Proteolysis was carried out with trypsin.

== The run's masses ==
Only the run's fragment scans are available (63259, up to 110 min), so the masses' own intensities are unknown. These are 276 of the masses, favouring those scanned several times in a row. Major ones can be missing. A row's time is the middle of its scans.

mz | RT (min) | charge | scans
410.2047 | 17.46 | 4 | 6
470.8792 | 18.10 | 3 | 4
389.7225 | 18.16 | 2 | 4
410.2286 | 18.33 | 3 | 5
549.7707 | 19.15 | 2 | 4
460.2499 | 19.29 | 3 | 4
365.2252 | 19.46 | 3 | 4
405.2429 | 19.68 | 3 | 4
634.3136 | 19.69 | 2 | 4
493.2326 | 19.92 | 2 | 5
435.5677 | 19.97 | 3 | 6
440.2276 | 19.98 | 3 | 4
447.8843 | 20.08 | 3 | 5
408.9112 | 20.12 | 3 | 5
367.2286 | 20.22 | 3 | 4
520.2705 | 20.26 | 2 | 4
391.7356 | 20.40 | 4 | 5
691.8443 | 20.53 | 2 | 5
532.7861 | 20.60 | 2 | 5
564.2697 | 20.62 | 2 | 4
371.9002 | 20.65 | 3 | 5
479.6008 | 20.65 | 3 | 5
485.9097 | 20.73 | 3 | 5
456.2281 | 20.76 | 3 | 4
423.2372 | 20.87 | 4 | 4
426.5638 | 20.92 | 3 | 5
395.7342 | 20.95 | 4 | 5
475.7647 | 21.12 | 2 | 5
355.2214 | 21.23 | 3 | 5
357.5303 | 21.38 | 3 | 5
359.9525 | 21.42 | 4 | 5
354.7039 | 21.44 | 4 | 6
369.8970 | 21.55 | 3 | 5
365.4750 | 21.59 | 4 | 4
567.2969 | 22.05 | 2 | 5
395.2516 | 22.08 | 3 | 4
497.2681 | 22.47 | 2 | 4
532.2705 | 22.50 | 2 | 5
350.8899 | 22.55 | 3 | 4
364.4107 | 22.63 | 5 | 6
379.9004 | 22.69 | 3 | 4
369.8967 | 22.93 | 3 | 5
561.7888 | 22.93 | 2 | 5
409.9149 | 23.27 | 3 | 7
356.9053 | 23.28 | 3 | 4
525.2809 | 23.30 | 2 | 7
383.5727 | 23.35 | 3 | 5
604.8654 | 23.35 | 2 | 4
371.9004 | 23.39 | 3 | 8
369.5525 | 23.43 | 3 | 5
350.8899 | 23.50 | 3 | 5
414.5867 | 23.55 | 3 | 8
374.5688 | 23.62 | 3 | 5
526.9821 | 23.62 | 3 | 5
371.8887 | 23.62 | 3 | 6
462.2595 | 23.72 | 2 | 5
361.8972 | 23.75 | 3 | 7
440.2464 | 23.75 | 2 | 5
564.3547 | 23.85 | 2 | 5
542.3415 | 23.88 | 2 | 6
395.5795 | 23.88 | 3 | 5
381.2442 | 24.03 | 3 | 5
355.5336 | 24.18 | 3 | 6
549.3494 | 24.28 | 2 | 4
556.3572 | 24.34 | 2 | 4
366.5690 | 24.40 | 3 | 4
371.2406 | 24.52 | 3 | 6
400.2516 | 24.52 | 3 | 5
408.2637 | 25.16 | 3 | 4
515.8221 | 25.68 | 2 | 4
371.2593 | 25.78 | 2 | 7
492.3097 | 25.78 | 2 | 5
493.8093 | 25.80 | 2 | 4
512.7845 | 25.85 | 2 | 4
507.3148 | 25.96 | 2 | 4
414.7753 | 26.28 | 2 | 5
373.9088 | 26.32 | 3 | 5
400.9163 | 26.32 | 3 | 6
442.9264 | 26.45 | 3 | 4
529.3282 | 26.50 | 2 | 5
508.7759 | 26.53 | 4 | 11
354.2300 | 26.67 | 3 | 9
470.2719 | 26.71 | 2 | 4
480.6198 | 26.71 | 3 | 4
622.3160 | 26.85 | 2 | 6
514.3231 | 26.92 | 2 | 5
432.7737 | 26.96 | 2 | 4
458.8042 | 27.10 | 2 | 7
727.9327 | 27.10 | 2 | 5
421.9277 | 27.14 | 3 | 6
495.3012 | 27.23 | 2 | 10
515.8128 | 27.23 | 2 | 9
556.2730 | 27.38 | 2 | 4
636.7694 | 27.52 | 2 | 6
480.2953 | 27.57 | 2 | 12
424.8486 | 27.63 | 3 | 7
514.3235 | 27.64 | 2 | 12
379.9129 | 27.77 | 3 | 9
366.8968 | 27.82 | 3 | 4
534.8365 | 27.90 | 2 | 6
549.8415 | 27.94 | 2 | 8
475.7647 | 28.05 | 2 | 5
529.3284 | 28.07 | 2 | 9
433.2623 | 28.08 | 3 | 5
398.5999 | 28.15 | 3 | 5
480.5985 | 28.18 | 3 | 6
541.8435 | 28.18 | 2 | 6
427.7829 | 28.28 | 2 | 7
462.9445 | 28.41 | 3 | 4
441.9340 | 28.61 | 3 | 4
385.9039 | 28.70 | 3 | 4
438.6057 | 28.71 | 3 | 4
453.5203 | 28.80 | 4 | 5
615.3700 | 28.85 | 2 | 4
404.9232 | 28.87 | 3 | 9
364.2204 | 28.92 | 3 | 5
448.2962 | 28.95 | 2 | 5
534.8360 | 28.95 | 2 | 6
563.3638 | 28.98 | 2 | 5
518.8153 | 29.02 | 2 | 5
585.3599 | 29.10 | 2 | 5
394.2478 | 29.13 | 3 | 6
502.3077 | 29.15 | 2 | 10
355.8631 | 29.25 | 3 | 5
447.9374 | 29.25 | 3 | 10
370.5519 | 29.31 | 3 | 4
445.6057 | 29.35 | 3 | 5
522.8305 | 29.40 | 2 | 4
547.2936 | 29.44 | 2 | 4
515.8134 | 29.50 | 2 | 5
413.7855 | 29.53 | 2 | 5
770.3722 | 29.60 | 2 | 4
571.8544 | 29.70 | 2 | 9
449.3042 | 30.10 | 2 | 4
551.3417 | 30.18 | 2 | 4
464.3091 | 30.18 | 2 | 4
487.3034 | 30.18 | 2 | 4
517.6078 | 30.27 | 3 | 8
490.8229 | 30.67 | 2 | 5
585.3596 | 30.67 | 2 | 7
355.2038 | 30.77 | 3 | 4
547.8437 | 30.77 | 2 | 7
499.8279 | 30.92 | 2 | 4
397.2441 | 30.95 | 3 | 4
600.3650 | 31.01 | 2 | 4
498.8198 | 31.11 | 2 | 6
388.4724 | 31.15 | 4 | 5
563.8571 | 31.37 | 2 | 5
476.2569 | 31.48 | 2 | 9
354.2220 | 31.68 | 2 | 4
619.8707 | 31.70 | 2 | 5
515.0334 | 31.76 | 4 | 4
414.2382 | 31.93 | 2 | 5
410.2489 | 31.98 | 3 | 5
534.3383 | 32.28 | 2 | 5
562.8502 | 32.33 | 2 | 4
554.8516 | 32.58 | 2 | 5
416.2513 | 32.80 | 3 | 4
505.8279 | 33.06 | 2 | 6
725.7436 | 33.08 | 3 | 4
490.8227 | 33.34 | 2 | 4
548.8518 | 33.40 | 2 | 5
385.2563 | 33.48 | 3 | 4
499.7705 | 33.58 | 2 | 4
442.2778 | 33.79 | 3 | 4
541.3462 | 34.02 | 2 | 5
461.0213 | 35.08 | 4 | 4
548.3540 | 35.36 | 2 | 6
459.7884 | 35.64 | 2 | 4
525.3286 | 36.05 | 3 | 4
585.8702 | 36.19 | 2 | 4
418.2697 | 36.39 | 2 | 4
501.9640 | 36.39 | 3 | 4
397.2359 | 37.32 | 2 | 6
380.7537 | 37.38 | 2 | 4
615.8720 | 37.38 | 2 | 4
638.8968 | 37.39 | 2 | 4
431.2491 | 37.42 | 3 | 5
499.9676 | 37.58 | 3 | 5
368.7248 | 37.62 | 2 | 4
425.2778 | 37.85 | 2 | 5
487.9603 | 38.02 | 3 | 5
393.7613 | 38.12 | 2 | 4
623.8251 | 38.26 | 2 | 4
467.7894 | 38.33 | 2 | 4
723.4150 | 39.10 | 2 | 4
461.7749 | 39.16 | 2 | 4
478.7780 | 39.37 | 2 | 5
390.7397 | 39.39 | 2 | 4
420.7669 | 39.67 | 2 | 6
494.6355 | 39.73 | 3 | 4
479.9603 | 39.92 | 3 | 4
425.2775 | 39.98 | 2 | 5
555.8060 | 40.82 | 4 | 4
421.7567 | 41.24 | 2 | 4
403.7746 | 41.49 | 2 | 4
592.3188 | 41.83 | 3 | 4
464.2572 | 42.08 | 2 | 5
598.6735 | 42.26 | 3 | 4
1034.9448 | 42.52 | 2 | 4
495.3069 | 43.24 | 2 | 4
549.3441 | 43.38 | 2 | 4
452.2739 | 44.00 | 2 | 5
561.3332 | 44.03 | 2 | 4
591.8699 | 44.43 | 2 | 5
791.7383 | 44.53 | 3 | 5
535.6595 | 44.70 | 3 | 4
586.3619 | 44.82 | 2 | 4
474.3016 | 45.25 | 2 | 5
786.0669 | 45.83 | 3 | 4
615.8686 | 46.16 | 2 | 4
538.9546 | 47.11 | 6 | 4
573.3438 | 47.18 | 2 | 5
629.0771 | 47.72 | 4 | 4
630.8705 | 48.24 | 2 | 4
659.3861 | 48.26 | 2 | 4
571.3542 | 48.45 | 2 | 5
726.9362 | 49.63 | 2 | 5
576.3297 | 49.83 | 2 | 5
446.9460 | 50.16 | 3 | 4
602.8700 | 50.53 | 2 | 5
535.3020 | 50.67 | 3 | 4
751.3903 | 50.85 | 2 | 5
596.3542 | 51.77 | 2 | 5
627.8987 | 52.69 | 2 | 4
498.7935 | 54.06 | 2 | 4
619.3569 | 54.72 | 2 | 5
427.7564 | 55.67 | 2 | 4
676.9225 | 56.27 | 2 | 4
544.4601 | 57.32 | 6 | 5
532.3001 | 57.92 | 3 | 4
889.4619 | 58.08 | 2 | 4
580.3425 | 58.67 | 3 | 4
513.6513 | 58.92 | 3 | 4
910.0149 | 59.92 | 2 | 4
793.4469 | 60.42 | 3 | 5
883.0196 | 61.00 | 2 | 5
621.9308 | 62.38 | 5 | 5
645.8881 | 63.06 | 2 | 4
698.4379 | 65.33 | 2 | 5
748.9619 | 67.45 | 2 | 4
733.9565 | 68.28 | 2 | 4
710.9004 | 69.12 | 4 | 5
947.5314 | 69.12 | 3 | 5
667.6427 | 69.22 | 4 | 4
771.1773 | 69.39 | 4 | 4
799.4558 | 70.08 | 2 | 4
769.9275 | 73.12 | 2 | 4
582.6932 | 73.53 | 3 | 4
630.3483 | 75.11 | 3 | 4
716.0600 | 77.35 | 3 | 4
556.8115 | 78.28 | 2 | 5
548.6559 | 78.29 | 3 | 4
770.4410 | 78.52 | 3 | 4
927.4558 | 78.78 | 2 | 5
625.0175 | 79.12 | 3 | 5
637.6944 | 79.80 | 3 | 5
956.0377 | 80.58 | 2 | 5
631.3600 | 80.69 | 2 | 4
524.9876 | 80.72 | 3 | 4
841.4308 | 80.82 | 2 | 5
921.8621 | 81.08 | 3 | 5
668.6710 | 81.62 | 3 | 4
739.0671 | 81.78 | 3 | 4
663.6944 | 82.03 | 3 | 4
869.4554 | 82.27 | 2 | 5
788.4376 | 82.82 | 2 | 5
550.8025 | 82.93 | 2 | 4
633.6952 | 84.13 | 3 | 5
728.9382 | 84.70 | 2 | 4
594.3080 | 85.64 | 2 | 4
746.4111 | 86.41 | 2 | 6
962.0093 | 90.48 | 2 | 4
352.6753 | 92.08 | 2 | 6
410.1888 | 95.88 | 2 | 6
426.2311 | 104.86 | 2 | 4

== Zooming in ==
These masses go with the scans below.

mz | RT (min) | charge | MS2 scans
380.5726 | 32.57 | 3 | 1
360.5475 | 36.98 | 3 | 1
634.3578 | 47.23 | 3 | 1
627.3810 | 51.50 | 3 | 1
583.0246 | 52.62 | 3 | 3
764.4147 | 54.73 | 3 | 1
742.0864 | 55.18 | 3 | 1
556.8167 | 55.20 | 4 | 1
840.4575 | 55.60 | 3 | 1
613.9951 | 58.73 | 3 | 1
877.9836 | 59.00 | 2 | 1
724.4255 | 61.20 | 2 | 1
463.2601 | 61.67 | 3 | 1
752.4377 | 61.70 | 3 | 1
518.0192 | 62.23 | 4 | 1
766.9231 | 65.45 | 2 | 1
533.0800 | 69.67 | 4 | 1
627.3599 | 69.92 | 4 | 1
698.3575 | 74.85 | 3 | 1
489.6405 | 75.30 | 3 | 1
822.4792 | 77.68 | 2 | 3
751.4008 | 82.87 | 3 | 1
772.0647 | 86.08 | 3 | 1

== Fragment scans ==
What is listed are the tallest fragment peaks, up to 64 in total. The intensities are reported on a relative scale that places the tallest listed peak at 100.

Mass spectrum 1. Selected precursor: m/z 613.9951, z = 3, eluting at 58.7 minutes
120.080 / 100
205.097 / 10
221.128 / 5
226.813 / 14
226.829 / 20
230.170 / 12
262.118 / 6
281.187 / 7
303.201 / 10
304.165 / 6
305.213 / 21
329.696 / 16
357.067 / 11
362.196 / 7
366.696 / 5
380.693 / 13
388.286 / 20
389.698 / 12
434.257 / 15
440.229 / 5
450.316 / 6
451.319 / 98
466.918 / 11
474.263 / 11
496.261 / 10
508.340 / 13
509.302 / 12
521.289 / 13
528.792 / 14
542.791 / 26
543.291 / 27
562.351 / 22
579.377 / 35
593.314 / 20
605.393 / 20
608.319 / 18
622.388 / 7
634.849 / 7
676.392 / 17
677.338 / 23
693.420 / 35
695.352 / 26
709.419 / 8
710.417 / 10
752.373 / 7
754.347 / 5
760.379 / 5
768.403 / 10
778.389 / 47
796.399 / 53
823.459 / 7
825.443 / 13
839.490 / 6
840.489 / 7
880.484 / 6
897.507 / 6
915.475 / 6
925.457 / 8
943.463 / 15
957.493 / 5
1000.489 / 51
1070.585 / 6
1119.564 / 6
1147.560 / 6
Candidate: [+304.2071]-ESSSTFGFNQK[+304.2071] - 0.99
Ion assignments:
mz,ion
120.080,imm. F
205.097,internal FG
262.118,internal FN
305.213,intact tag
434.257,b1
451.319,y1
521.289,b2
562.351,y2-17
579.377,y2
608.319,b3
676.392,y3-17
677.338,b4-18
693.420,y3
695.352,b4
768.403,a5
778.389,b5-18
796.399,b5
823.459,y4-17
840.489,y4
880.484,y5-17
897.507,y5
915.475,a6
925.457,b6-18
943.463,b6
1000.489,b7
1119.564,a8
1147.560,b8

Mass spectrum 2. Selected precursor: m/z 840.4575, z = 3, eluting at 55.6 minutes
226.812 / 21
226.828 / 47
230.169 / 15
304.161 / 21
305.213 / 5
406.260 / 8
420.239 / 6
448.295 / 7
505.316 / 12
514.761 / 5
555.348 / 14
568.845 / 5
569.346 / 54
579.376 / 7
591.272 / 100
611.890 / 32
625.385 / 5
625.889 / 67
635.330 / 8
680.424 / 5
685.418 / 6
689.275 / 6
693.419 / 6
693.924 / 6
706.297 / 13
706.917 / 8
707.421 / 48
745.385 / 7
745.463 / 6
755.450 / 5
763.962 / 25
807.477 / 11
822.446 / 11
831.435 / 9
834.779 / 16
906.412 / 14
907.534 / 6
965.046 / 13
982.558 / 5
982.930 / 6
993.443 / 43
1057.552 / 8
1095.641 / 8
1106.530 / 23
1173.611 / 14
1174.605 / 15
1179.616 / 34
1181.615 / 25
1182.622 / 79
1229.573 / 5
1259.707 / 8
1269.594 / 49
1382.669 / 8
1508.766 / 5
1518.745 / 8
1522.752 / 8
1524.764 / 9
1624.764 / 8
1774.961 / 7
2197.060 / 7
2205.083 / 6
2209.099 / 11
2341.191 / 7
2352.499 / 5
Candidate: [+304.2071]-TGK[+304.2071]NQIYISTVDGTEER - 0.99
Ion assignments:
mz,ion
304.161,y2
305.213,intact tag
406.260,b1
448.295,b3^2+
505.316,b4^2+
569.346,b5^2+
591.272,y5
625.889,b6^2+
689.275,y6-17
706.297,y6
707.421,b7^2+
755.450,b8-17^2+
763.962,b8^2+
807.477,b9^2+
834.779,prec-17^3+
906.412,y8
907.534,b11^2+
965.046,b12^2+
993.443,y9
1057.552,y16^2+
1106.530,y10
1269.594,y11
1382.669,y12
1624.764,y14

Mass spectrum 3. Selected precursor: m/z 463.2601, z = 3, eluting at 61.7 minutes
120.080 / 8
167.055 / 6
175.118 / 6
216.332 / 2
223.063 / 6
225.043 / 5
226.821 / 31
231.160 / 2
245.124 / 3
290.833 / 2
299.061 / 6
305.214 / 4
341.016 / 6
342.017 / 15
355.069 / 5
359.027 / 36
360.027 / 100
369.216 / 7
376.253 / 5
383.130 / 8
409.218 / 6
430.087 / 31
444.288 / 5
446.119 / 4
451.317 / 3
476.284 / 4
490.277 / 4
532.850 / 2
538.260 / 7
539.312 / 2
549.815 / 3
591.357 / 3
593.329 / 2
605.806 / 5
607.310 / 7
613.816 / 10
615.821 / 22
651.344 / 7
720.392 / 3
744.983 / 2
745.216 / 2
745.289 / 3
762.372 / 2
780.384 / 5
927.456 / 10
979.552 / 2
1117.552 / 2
Candidate: [+304.2071]-RFELEFSR - 0.99
Ion assignments:
mz,ion
120.080,imm. F
175.118,y1
231.160,b1^2+
245.124,y2-17
305.214,intact tag
369.216,b3^2+
409.218,y3
490.277,b5^2+
538.260,y4
591.357,b2-17
651.344,y5
720.392,b3-17
762.372,y6-18
780.384,y6
927.456,y7
979.552,b5

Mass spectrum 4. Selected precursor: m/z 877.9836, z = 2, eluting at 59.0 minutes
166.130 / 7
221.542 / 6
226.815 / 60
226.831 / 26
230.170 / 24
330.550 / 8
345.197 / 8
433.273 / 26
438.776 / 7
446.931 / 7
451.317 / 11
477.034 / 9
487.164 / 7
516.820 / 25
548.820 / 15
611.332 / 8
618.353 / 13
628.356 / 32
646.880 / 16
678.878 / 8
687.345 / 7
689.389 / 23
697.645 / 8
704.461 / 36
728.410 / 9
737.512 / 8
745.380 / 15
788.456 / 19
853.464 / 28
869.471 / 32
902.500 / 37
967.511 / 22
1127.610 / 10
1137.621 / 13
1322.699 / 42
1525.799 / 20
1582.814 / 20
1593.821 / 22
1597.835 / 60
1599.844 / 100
Candidate: [+304.2071]-QGQAVNPQPWLGR - 0.99
Ion assignments:
mz,ion
433.273,b1
611.332,y5-17
618.353,b3
628.356,y5
689.389,b4
788.456,b5
853.464,y7
869.471,prec-17^2+
902.500,b6
967.511,y8
1127.610,b8
1137.621,y10
1322.699,y12

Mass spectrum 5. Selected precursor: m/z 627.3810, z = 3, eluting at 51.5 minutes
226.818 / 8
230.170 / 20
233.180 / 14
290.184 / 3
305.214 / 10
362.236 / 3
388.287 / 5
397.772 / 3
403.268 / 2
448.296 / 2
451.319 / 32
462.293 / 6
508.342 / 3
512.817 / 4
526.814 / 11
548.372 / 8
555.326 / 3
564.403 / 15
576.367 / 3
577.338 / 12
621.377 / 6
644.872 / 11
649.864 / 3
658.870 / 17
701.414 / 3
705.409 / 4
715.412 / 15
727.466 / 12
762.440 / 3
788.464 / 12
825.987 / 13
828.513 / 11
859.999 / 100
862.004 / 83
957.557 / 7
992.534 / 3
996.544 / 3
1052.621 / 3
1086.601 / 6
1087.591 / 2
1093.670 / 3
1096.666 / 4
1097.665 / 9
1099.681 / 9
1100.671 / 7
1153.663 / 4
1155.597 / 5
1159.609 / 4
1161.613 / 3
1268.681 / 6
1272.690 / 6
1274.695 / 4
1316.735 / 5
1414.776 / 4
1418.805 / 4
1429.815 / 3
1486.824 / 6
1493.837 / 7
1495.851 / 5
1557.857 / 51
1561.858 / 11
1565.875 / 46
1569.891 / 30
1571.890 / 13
Candidate: [+304.2071]-GK[+304.2071]EETYLK[+304.2071] - 0.99
Ion assignments:
mz,ion
305.214,intact tag
362.236,b1
397.772,b2^2+
451.319,y1
462.293,b3^2+
526.814,b4^2+
564.403,y2
577.338,b5^2+
621.377,prec-18^3+
649.864,b6-18^2+
658.870,b6^2+
715.412,b7^2+
727.466,y3
828.513,y4
957.557,y5
1052.621,b4
1086.601,y6
1153.663,b5
1316.735,b6
1429.815,b7

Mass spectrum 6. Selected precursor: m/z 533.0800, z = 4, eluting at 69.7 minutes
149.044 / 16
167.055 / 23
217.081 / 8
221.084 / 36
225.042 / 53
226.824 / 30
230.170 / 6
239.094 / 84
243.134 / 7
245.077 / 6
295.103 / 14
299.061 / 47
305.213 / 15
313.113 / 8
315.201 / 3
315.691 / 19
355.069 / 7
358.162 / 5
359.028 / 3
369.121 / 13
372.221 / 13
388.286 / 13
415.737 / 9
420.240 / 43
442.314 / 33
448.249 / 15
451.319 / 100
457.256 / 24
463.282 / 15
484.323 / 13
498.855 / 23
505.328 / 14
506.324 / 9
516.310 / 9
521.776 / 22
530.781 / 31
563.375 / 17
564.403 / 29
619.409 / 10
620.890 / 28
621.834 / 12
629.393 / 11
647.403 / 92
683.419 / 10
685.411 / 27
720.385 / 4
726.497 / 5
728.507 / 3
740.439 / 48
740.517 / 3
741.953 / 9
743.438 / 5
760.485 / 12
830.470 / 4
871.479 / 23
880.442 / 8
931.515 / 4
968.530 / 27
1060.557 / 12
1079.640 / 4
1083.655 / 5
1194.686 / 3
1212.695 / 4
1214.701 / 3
Candidate: [+304.2071]-GTAILEDELK[+304.2071]K[+304.2071] - 0.99
Ion assignments:
mz,ion
305.213,intact tag
358.162,internal LED
442.314,y2^2+
451.319,y1
463.282,b2
498.855,y3^2+
506.324,a3
516.310,b3-18
563.375,y4^2+
619.409,a4
620.890,y5^2+
629.393,b4-18
647.403,b4
685.411,y6^2+
741.953,y7^2+
760.485,b5
Another precursor seems to contribute: [+304.2071]-DIPPMGGAAPLVR, charge 3, m/z 533.31; its peaks: y4 484.323, y7 683.419, y8 740.439, y9 871.479, y10 968.530

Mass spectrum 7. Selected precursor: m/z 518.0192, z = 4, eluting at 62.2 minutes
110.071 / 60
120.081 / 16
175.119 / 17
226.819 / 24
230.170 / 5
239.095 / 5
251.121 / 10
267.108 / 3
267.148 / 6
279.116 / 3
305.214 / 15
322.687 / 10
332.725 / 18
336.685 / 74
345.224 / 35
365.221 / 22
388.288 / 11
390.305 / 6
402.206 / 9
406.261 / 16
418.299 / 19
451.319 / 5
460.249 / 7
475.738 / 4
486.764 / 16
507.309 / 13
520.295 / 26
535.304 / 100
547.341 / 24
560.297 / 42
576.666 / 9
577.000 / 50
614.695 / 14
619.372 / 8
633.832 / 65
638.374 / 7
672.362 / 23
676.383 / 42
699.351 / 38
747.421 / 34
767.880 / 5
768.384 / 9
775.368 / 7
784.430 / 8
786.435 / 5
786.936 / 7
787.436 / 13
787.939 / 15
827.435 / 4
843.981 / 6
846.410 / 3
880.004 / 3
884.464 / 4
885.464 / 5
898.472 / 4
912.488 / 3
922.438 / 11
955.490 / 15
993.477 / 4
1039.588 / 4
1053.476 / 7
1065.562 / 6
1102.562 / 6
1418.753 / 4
Candidate: [+304.2071]-TEHMFFGADRIDAVR - 0.99
Ion assignments:
mz,ion
110.071,imm. H
120.081,imm. F
175.119,y1
251.121,internal MF-28
267.108,internal EH
279.116,internal MF
305.214,intact tag
336.685,b3^2+
345.224,y3
365.221,y6^2+
402.206,b4^2+
406.261,b1
460.249,y4
475.738,b5^2+
486.764,y9^2+
507.309,a2
535.304,b2
560.297,y10^2+
633.832,y11^2+
672.362,b3
699.351,y12^2+
767.880,y13^2+
768.384,y13^2+ 13C
827.435,y7-17
898.472,y8-17
955.490,y9-17
1102.562,y10-17

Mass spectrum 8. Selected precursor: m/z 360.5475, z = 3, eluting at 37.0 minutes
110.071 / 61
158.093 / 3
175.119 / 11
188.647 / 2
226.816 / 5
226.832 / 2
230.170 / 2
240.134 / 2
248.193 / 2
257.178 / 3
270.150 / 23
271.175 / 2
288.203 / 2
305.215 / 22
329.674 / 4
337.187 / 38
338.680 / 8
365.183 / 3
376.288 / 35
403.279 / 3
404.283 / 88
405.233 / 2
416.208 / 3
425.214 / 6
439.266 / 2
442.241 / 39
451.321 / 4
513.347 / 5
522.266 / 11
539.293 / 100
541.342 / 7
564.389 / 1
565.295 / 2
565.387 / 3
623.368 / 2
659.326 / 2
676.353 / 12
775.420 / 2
Candidate: [+304.2071]-VHPN[-17.0265]GIR - 0.70
Ion assignments:
mz,ion
110.071,imm. H
158.093,y1-17
175.119,y1
270.150,y5^2+
271.175,b2^2+
288.203,y2
305.215,intact tag
338.680,y6^2+
365.183,internal PN[-17.0265]GI
376.288,a1
404.283,b1
425.214,y4-17
442.241,y4
513.347,a2
522.266,y5-17
539.293,y5
541.342,b2
659.326,y6-17
676.353,y6

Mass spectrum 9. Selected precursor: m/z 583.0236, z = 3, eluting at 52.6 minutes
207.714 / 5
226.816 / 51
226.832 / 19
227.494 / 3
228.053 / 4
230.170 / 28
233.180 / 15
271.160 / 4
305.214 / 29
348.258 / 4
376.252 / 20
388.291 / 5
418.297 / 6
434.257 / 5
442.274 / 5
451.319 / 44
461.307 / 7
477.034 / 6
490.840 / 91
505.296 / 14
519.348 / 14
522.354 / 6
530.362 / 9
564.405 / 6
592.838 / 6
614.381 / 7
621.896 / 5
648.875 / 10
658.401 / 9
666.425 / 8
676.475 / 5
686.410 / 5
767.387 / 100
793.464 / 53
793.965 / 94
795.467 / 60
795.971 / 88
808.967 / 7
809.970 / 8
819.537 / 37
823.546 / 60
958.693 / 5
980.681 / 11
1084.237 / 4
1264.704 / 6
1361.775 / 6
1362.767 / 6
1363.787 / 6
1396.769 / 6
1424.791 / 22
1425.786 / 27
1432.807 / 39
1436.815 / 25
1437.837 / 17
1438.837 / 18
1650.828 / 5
Candidate: [+304.2071]-AEFDPK[+304.2071]K[+304.2071] - 0.85
Ion assignments:
mz,ion
305.214,intact tag
348.258,a1
376.252,b1
451.319,y1
490.840,y3^2+
505.296,b2
621.896,y5^2+
648.875,b6^2+
686.410,y6^2+
767.387,b4
980.681,y3

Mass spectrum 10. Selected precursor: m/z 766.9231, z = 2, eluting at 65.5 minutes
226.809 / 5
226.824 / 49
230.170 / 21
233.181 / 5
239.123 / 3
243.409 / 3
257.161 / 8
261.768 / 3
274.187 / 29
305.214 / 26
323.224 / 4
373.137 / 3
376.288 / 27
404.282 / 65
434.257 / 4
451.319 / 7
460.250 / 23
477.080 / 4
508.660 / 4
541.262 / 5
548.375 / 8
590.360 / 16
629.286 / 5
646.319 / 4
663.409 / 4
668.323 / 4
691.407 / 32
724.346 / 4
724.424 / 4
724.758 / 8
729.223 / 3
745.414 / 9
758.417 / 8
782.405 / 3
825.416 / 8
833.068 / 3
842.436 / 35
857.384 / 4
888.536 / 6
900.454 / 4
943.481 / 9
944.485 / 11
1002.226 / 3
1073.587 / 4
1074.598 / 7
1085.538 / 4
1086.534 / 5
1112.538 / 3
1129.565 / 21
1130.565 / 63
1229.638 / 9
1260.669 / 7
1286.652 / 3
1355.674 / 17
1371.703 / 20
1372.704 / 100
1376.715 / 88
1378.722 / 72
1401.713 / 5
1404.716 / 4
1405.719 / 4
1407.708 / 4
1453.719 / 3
Candidate: [+304.2071]-VWTPVGEGEVR - 0.99
Ion assignments:
mz,ion
257.161,y2-17
274.187,y2
305.214,intact tag
373.137,internal GEGE
376.288,a1
404.282,b1
460.250,y4
590.360,b2
629.286,y6-17
646.319,y6
663.409,a3
691.407,b3
825.416,y8-17
842.436,y8
943.481,y9
1073.587,b7
1112.538,y10-17
1129.565,y10

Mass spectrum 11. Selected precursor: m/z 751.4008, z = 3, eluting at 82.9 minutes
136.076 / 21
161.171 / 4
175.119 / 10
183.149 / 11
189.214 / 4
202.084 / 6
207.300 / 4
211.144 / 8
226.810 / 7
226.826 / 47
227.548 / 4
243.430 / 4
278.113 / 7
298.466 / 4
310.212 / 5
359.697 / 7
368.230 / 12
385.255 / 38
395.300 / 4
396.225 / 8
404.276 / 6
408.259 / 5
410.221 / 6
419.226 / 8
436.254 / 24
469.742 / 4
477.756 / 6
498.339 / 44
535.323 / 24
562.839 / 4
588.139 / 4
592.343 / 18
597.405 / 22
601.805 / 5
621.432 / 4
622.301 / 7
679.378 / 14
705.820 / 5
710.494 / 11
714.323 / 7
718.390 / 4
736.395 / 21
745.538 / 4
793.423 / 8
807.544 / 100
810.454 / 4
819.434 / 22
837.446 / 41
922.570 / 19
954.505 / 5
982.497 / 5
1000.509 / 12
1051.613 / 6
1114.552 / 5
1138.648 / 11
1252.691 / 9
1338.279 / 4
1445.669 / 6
Candidate: [+304.2071]-MVGSGTYNSEDPLVLPIR - 0.99
Ion assignments:
mz,ion
136.076,imm. Y
175.119,y1
183.149,internal PL-28
202.084,internal NS
211.144,internal PL
278.113,internal YN
310.212,internal PLV
368.230,y3-17
385.255,y3
404.276,y7^2+
408.259,a1
436.254,b1
498.339,y4
535.323,b2
592.343,b3
597.405,y5
679.378,b4
710.494,y6
718.390,b5-18
736.395,b5
807.544,y7
819.434,b6-18
837.446,b6
922.570,y8
982.497,b7-18
1000.509,b7
1051.613,y9
1114.552,b8
1138.648,y10
1252.691,y11

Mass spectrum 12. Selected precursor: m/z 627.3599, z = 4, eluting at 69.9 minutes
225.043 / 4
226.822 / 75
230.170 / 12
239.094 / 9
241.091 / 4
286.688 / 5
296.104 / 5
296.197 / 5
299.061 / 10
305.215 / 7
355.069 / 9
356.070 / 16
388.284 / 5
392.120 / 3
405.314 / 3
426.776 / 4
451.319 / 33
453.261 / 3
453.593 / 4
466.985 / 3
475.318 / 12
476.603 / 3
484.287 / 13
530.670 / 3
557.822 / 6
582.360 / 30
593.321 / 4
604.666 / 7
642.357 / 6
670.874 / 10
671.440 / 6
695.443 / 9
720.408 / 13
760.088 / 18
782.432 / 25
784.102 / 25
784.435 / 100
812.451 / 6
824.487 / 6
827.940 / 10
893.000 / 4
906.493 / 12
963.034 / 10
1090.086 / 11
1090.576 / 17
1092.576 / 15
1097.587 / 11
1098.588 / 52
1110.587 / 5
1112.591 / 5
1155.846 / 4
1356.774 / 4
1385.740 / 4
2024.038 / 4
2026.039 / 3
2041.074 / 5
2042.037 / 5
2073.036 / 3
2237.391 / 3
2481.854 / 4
Candidate: [+304.2071]-K[+304.2071]DDFSRVPEELMK[+304.2071] - 0.99
Ion assignments:
mz,ion
305.215,intact tag
426.776,b2^2+
451.319,y1
453.261,b6^3+
453.593,b6^3+ 13C
484.287,b3^2+
557.822,b4^2+
582.360,y2
604.666,b10^3+
642.357,b11^3+
670.874,b6-17^2+
695.443,y3
720.408,b7-17^2+
824.487,y4
827.940,y11^2+
906.493,b10^2+
963.034,b11^2+

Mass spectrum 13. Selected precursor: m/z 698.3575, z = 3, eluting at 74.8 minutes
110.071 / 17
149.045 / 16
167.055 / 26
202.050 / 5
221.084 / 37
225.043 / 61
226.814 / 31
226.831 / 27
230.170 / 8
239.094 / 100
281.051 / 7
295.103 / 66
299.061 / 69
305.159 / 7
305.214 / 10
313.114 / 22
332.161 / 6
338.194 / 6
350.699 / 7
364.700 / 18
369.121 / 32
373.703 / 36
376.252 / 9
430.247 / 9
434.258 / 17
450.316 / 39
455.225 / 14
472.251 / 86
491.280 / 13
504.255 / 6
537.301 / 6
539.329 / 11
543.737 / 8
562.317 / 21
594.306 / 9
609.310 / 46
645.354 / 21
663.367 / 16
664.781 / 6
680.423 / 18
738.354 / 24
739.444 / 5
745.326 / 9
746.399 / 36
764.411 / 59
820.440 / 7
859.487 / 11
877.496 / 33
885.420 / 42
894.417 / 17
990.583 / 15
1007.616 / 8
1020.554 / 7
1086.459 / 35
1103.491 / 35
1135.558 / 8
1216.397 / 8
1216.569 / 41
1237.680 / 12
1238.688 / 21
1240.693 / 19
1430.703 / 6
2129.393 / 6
Candidate: [+304.2071]-EGATTLLW[+31.9898]FEHPAER - 0.90
Ion assignments:
mz,ion
110.071,imm. H
305.159,y5^2+
305.214,intact tag
332.161,internal LW[+31.9898]
434.258,b1
455.225,y4-17
472.251,y4
491.280,b2
543.737,y8-17^2+
562.317,b3
609.310,y5
645.354,b4-18
663.367,b4
738.354,y6
746.399,b5-18
764.411,b5
859.487,b6-18
877.496,b6
885.420,y7
990.583,b7
1086.459,y8-17
1103.491,y8
1216.569,y9
1430.703,y11

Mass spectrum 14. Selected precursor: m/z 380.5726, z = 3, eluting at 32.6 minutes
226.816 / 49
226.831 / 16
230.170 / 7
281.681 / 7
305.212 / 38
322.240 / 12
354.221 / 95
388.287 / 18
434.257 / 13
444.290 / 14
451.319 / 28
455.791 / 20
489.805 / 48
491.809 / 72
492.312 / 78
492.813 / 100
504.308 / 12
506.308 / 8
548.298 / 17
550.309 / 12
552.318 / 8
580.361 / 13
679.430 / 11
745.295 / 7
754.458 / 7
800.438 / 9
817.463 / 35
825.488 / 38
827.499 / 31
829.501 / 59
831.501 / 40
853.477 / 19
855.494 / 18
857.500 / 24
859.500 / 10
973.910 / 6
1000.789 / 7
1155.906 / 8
Candidate: no confident match

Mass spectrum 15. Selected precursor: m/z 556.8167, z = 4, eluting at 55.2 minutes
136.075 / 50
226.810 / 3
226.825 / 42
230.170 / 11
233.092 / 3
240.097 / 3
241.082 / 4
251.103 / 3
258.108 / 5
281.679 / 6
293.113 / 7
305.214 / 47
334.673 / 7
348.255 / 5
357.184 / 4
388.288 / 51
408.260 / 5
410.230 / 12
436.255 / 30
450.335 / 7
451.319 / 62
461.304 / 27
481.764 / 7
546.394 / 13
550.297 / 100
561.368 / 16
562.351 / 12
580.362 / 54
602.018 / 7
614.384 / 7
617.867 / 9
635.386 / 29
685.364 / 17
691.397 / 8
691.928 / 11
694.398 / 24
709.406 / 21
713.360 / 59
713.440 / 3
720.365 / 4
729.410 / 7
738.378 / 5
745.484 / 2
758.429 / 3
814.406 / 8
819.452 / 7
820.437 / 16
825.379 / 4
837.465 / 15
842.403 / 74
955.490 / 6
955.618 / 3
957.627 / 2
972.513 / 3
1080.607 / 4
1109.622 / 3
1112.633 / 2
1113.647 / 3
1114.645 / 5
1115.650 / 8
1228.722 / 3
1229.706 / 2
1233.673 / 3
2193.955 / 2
Candidate: [+304.2071]-MNYEIK[+304.2071]QEEK[+304.2071] - 0.99
Ion assignments:
mz,ion
136.075,imm. Y
240.097,internal QE-18
258.108,internal QE
281.679,y2-18^2+
293.113,internal YE
305.214,intact tag
408.260,a1
410.230,y4-18^2+
436.255,b1
451.319,y1
546.394,internal IK[+304.2071]
550.297,b2
561.368,internal K[+304.2071]Q
562.351,y2-18
580.362,y2
635.386,y5^2+
685.364,a3
691.397,y3-18
691.928,y6^2+
694.398,b6^2+
709.406,y3
713.360,b3
758.429,b7^2+
814.406,a4
819.452,y4-18
820.437,y4-17
825.379,b4-17
837.465,y4
842.403,b4
955.490,b5
1112.633,prec^2+

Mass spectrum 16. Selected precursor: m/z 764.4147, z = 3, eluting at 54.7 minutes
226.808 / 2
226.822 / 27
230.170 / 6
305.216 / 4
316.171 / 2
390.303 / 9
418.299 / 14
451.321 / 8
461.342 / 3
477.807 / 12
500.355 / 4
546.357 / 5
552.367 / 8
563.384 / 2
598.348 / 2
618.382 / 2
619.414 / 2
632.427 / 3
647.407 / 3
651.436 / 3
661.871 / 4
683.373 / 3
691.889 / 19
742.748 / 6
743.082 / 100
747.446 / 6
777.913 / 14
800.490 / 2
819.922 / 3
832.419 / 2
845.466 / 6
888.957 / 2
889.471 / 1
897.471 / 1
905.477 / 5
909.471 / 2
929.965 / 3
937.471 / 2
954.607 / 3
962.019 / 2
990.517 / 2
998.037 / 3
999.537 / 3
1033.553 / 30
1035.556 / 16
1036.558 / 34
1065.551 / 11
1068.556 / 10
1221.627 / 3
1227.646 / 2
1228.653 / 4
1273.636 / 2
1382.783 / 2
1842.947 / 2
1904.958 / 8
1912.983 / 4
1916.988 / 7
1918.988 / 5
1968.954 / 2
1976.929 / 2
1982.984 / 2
Candidate: [+304.2071]-IQTM[+15.9949]DNQADRFVTK[+304.2071] - 0.99
Ion assignments:
mz,ion
305.216,intact tag
390.303,a1
418.299,b1
451.321,y1
477.807,y5^2+
546.357,b2
552.367,y2
619.414,a3
647.407,b3
651.436,y3
683.373,y9-17^2+
691.889,y9^2+
743.082,prec-64^3+
845.466,b5-64
905.477,y13-64^2+
909.471,b5
937.471,y13^2+
954.607,y5
1273.636,b9-64
1382.783,y9

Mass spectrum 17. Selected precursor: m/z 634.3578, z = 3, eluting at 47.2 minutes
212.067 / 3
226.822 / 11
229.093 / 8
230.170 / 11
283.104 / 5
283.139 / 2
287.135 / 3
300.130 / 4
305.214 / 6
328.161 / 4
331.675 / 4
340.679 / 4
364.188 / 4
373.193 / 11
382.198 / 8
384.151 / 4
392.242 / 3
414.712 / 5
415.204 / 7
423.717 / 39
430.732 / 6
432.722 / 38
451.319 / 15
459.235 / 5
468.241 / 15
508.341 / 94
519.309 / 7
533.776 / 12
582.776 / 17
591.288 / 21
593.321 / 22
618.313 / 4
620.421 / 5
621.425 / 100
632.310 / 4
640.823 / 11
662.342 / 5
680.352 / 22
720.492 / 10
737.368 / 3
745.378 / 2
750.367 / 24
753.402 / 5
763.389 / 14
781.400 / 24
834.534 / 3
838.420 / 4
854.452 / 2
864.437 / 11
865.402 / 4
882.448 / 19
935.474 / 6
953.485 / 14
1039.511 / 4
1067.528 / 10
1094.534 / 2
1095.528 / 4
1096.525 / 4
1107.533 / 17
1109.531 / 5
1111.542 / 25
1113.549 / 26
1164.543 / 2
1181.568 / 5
Candidate: [+304.2071]-SSNSTTANNVIGK[+304.2071] - 0.99
Ion assignments:
mz,ion
229.093,internal NN
287.135,internal TAN
300.130,internal ANN
305.214,intact tag
328.161,internal NNV
392.242,b1
451.319,y1
508.341,y2
593.321,b3
621.425,y3
662.342,b4-18
680.352,b4
720.492,y4
753.402,a5
763.389,b5-18
781.400,b5
834.534,y5
854.452,a6
864.437,b6-18
882.448,b6
935.474,b7-18
953.485,b7
1067.528,b8
1164.543,b9-17
1181.568,b9

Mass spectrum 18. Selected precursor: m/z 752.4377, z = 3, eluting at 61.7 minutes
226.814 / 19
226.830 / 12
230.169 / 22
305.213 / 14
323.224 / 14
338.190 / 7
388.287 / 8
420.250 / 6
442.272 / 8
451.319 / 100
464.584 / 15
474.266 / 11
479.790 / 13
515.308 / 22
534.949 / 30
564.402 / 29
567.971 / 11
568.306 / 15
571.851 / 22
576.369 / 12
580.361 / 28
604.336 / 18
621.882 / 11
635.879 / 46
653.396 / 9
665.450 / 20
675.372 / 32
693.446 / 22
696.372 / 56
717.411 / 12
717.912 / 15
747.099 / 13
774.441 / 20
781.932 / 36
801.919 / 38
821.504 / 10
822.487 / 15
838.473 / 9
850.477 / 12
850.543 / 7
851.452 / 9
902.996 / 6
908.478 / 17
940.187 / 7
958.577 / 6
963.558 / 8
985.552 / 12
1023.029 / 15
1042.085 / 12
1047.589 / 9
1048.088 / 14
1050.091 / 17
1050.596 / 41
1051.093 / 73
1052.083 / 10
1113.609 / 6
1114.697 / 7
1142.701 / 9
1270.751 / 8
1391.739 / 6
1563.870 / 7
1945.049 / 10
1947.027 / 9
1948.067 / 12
Candidate: [+304.2071]-LRQQQALQYELEK[+304.2071] - 0.99
Ion assignments:
mz,ion
305.213,intact tag
451.319,y1
479.790,b5^2+
515.308,b6^2+
571.851,b7^2+
580.361,y2
635.879,b8^2+
693.446,y3
717.411,b9^2+
717.912,b9^2+ 13C
781.932,b10^2+
822.487,y4
838.473,b11^2+
902.996,b12^2+
958.577,b5
985.552,y5
1113.609,y6
1114.697,a7
1142.701,b7
1270.751,b8

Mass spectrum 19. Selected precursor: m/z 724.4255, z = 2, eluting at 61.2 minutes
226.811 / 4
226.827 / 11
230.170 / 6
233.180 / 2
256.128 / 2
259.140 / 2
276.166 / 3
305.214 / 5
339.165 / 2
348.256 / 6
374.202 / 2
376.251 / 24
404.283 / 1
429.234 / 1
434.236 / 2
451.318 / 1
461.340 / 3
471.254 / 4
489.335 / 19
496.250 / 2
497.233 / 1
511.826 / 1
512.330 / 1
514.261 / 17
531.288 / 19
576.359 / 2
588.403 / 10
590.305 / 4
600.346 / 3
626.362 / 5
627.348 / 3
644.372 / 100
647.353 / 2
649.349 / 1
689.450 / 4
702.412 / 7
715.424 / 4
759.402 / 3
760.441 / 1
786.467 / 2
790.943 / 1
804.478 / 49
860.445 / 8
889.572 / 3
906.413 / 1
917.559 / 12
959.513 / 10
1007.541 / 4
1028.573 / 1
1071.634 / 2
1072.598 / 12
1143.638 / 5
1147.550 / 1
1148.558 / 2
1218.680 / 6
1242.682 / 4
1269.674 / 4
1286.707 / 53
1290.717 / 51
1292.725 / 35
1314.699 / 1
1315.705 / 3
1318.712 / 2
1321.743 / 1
Candidate: [+304.2071]-AIVTDIPGTTR - 0.99
Ion assignments:
mz,ion
256.128,internal PGT
259.140,y2-17
276.166,y2
305.214,intact tag
348.256,a1
376.251,b1
429.234,internal IVTD
434.236,y4
461.340,a2
471.254,y9-18^2+
489.335,b2
514.261,y5-17
531.288,y5
588.403,b3
626.362,y6-18
627.348,y6-17
644.372,y6
689.450,b4
715.424,prec-18^2+
759.402,y7
786.467,b5-18
804.478,b5
860.445,y8
889.572,a6
917.559,b6
959.513,y9
1071.634,b8
1072.598,y10

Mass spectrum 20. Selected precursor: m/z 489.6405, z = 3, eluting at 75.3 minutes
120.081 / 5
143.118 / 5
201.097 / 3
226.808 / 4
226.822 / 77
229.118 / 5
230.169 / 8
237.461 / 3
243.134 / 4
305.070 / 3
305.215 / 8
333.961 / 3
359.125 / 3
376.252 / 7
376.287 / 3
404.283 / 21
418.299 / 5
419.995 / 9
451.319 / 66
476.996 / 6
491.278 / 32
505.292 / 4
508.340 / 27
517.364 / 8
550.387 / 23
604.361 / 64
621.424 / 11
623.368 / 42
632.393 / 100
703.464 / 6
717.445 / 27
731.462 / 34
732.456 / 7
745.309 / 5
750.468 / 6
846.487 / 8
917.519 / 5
Candidate: [+304.2071]-ADLLEAVK[+304.2071] - 0.99
Ion assignments:
mz,ion
305.215,intact tag
376.252,b1
451.319,y1
491.278,b2
550.387,y2
604.361,b3
621.424,y3
717.445,b4
732.456,y4-18
750.468,y4
846.487,b5
917.519,b6

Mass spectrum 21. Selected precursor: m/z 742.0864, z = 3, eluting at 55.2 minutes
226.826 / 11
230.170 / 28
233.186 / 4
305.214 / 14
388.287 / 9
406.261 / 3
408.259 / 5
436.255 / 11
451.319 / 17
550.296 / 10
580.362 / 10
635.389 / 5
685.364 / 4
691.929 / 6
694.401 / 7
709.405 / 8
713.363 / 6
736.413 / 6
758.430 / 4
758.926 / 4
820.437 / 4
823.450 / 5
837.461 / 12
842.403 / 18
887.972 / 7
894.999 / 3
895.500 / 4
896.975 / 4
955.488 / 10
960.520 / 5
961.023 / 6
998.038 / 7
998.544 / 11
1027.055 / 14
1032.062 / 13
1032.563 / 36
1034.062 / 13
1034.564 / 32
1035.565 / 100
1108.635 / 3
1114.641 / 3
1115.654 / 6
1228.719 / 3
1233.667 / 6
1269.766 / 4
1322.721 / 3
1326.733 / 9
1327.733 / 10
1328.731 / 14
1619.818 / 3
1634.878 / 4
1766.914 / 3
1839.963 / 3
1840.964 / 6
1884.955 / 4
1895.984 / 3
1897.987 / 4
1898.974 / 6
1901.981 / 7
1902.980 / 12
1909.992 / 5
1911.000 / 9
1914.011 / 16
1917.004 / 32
Same neutral mass as scan 15, in a different charge state and at about the same time. Recurring here: scan 15's b6^2+, b7^2+, y1, y2, y3, y4, y5^2+ and y6^2+.
Candidate: [+304.2071]-MNYEIK[+304.2071]QEEK[+304.2071] - 0.99
Ion assignments:
mz,ion
305.214,intact tag
408.259,a1
436.255,b1
451.319,y1
550.296,b2
580.362,y2
635.389,y5^2+
685.364,a3
691.929,y6^2+
694.401,b6^2+
709.405,y3
713.363,b3
736.413,prec-17^3+
758.430,b7^2+
758.926,b7^2+ 13C
820.437,y4-17
837.461,y4
842.403,b4
894.999,y9^2+
895.500,y9^2+ 13C
955.488,b5
1269.766,y5

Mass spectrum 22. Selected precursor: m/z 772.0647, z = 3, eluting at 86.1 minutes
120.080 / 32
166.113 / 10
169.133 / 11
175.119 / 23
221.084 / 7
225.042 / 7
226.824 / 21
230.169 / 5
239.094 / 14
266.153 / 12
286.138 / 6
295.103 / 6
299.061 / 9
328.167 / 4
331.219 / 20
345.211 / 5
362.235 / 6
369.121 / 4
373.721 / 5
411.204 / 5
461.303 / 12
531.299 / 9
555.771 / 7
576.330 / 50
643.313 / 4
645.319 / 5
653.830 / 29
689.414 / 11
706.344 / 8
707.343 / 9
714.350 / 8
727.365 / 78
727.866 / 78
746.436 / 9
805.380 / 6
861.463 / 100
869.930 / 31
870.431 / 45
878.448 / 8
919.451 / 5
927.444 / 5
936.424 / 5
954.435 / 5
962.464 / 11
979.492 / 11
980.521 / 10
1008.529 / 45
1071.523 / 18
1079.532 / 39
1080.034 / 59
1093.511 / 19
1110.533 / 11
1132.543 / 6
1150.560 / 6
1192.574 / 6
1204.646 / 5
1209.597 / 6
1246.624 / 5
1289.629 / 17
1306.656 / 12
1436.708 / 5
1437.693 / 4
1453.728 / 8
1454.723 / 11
Candidate: [+304.2071]-GVDLGDFPVMTFAEAERR - 0.99
Ion assignments:
mz,ion
120.080,imm. F
166.113,y2^2+
175.119,y1
266.153,y4^2+
286.138,internal DLG
328.167,internal PVM
331.219,y2
362.235,b1
461.303,b2
531.299,y4
555.771,y9^2+
576.330,b3
643.313,y5-17
645.319,y11-17^2+
653.830,y11^2+
689.414,b4
714.350,y6-17
727.365,y12^2+
727.866,y12^2+ 13C
746.436,b5
861.463,b6
869.930,y15^2+
870.431,y15^2+ 13C
878.448,y7
927.444,y16^2+
962.464,y8-17
979.492,y8
1008.529,b7
1093.511,y9-17
1110.533,y9
1192.574,y10-17
1204.646,b9
1209.597,y10
1289.629,y11-17
1306.656,y11
1436.708,y12-17
1453.728,y12
1454.723,y12 13C

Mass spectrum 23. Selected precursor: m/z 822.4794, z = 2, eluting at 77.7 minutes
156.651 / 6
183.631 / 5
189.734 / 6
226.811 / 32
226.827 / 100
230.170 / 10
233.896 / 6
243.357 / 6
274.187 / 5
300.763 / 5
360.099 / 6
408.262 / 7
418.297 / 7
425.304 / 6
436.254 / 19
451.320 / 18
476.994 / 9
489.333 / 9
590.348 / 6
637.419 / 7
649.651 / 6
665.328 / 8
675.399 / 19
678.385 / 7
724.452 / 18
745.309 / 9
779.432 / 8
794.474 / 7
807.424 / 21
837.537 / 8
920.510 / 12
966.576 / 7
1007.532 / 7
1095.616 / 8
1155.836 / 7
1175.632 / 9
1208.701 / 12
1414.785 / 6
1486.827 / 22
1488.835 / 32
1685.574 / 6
Candidate: [+304.2071]-MLEEISSVK[+304.2071] - 0.99
Ion assignments:
mz,ion
408.262,a1
436.254,b1
451.320,y1
637.419,y3
678.385,b3
724.452,y4
779.432,a4
807.424,b4
837.537,y5
920.510,b5
966.576,y6
1007.532,b6
1095.616,y7
1175.632,b8-18
1208.701,y8

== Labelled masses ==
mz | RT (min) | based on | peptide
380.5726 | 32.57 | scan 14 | unknown
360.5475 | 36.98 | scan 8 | [+304.2071]-VHPN[-17.0265]GIR (uncertain)
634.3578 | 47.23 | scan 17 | [+304.2071]-SSNSTTANNVIGK[+304.2071]
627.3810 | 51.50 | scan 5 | [+304.2071]-GK[+304.2071]EETYLK[+304.2071]
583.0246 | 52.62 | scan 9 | [+304.2071]-AEFDPK[+304.2071]K[+304.2071]
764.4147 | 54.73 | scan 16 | [+304.2071]-IQTM[+15.9949]DNQADRFVTK[+304.2071]
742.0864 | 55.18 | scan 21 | [+304.2071]-MNYEIK[+304.2071]QEEK[+304.2071]
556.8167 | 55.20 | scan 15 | [+304.2071]-MNYEIK[+304.2071]QEEK[+304.2071]
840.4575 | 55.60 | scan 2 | [+304.2071]-TGK[+304.2071]NQIYISTVDGTEER
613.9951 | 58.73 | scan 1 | [+304.2071]-ESSSTFGFNQK[+304.2071]
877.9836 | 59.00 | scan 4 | [+304.2071]-QGQAVNPQPWLGR
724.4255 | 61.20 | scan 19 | [+304.2071]-AIVTDIPGTTR
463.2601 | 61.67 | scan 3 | [+304.2071]-RFELEFSR
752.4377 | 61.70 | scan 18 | [+304.2071]-LRQQQALQYELEK[+304.2071]
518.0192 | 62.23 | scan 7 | [+304.2071]-TEHMFFGADRIDAVR
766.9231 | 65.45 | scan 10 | [+304.2071]-VWTPVGEGEVR
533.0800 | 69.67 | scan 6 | [+304.2071]-GTAILEDELK[+304.2071]K[+304.2071]
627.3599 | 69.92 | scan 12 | [+304.2071]-K[+304.2071]DDFSRVPEELMK[+304.2071]
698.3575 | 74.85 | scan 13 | [+304.2071]-EGATTLLW[+31.9898]FEHPAER
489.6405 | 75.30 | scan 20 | [+304.2071]-ADLLEAVK[+304.2071]
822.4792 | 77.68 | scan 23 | [+304.2071]-MLEEISSVK[+304.2071]
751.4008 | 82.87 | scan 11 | [+304.2071]-MVGSGTYNSEDPLVLPIR
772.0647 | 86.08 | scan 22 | [+304.2071]-GVDLGDFPVMTFAEAERR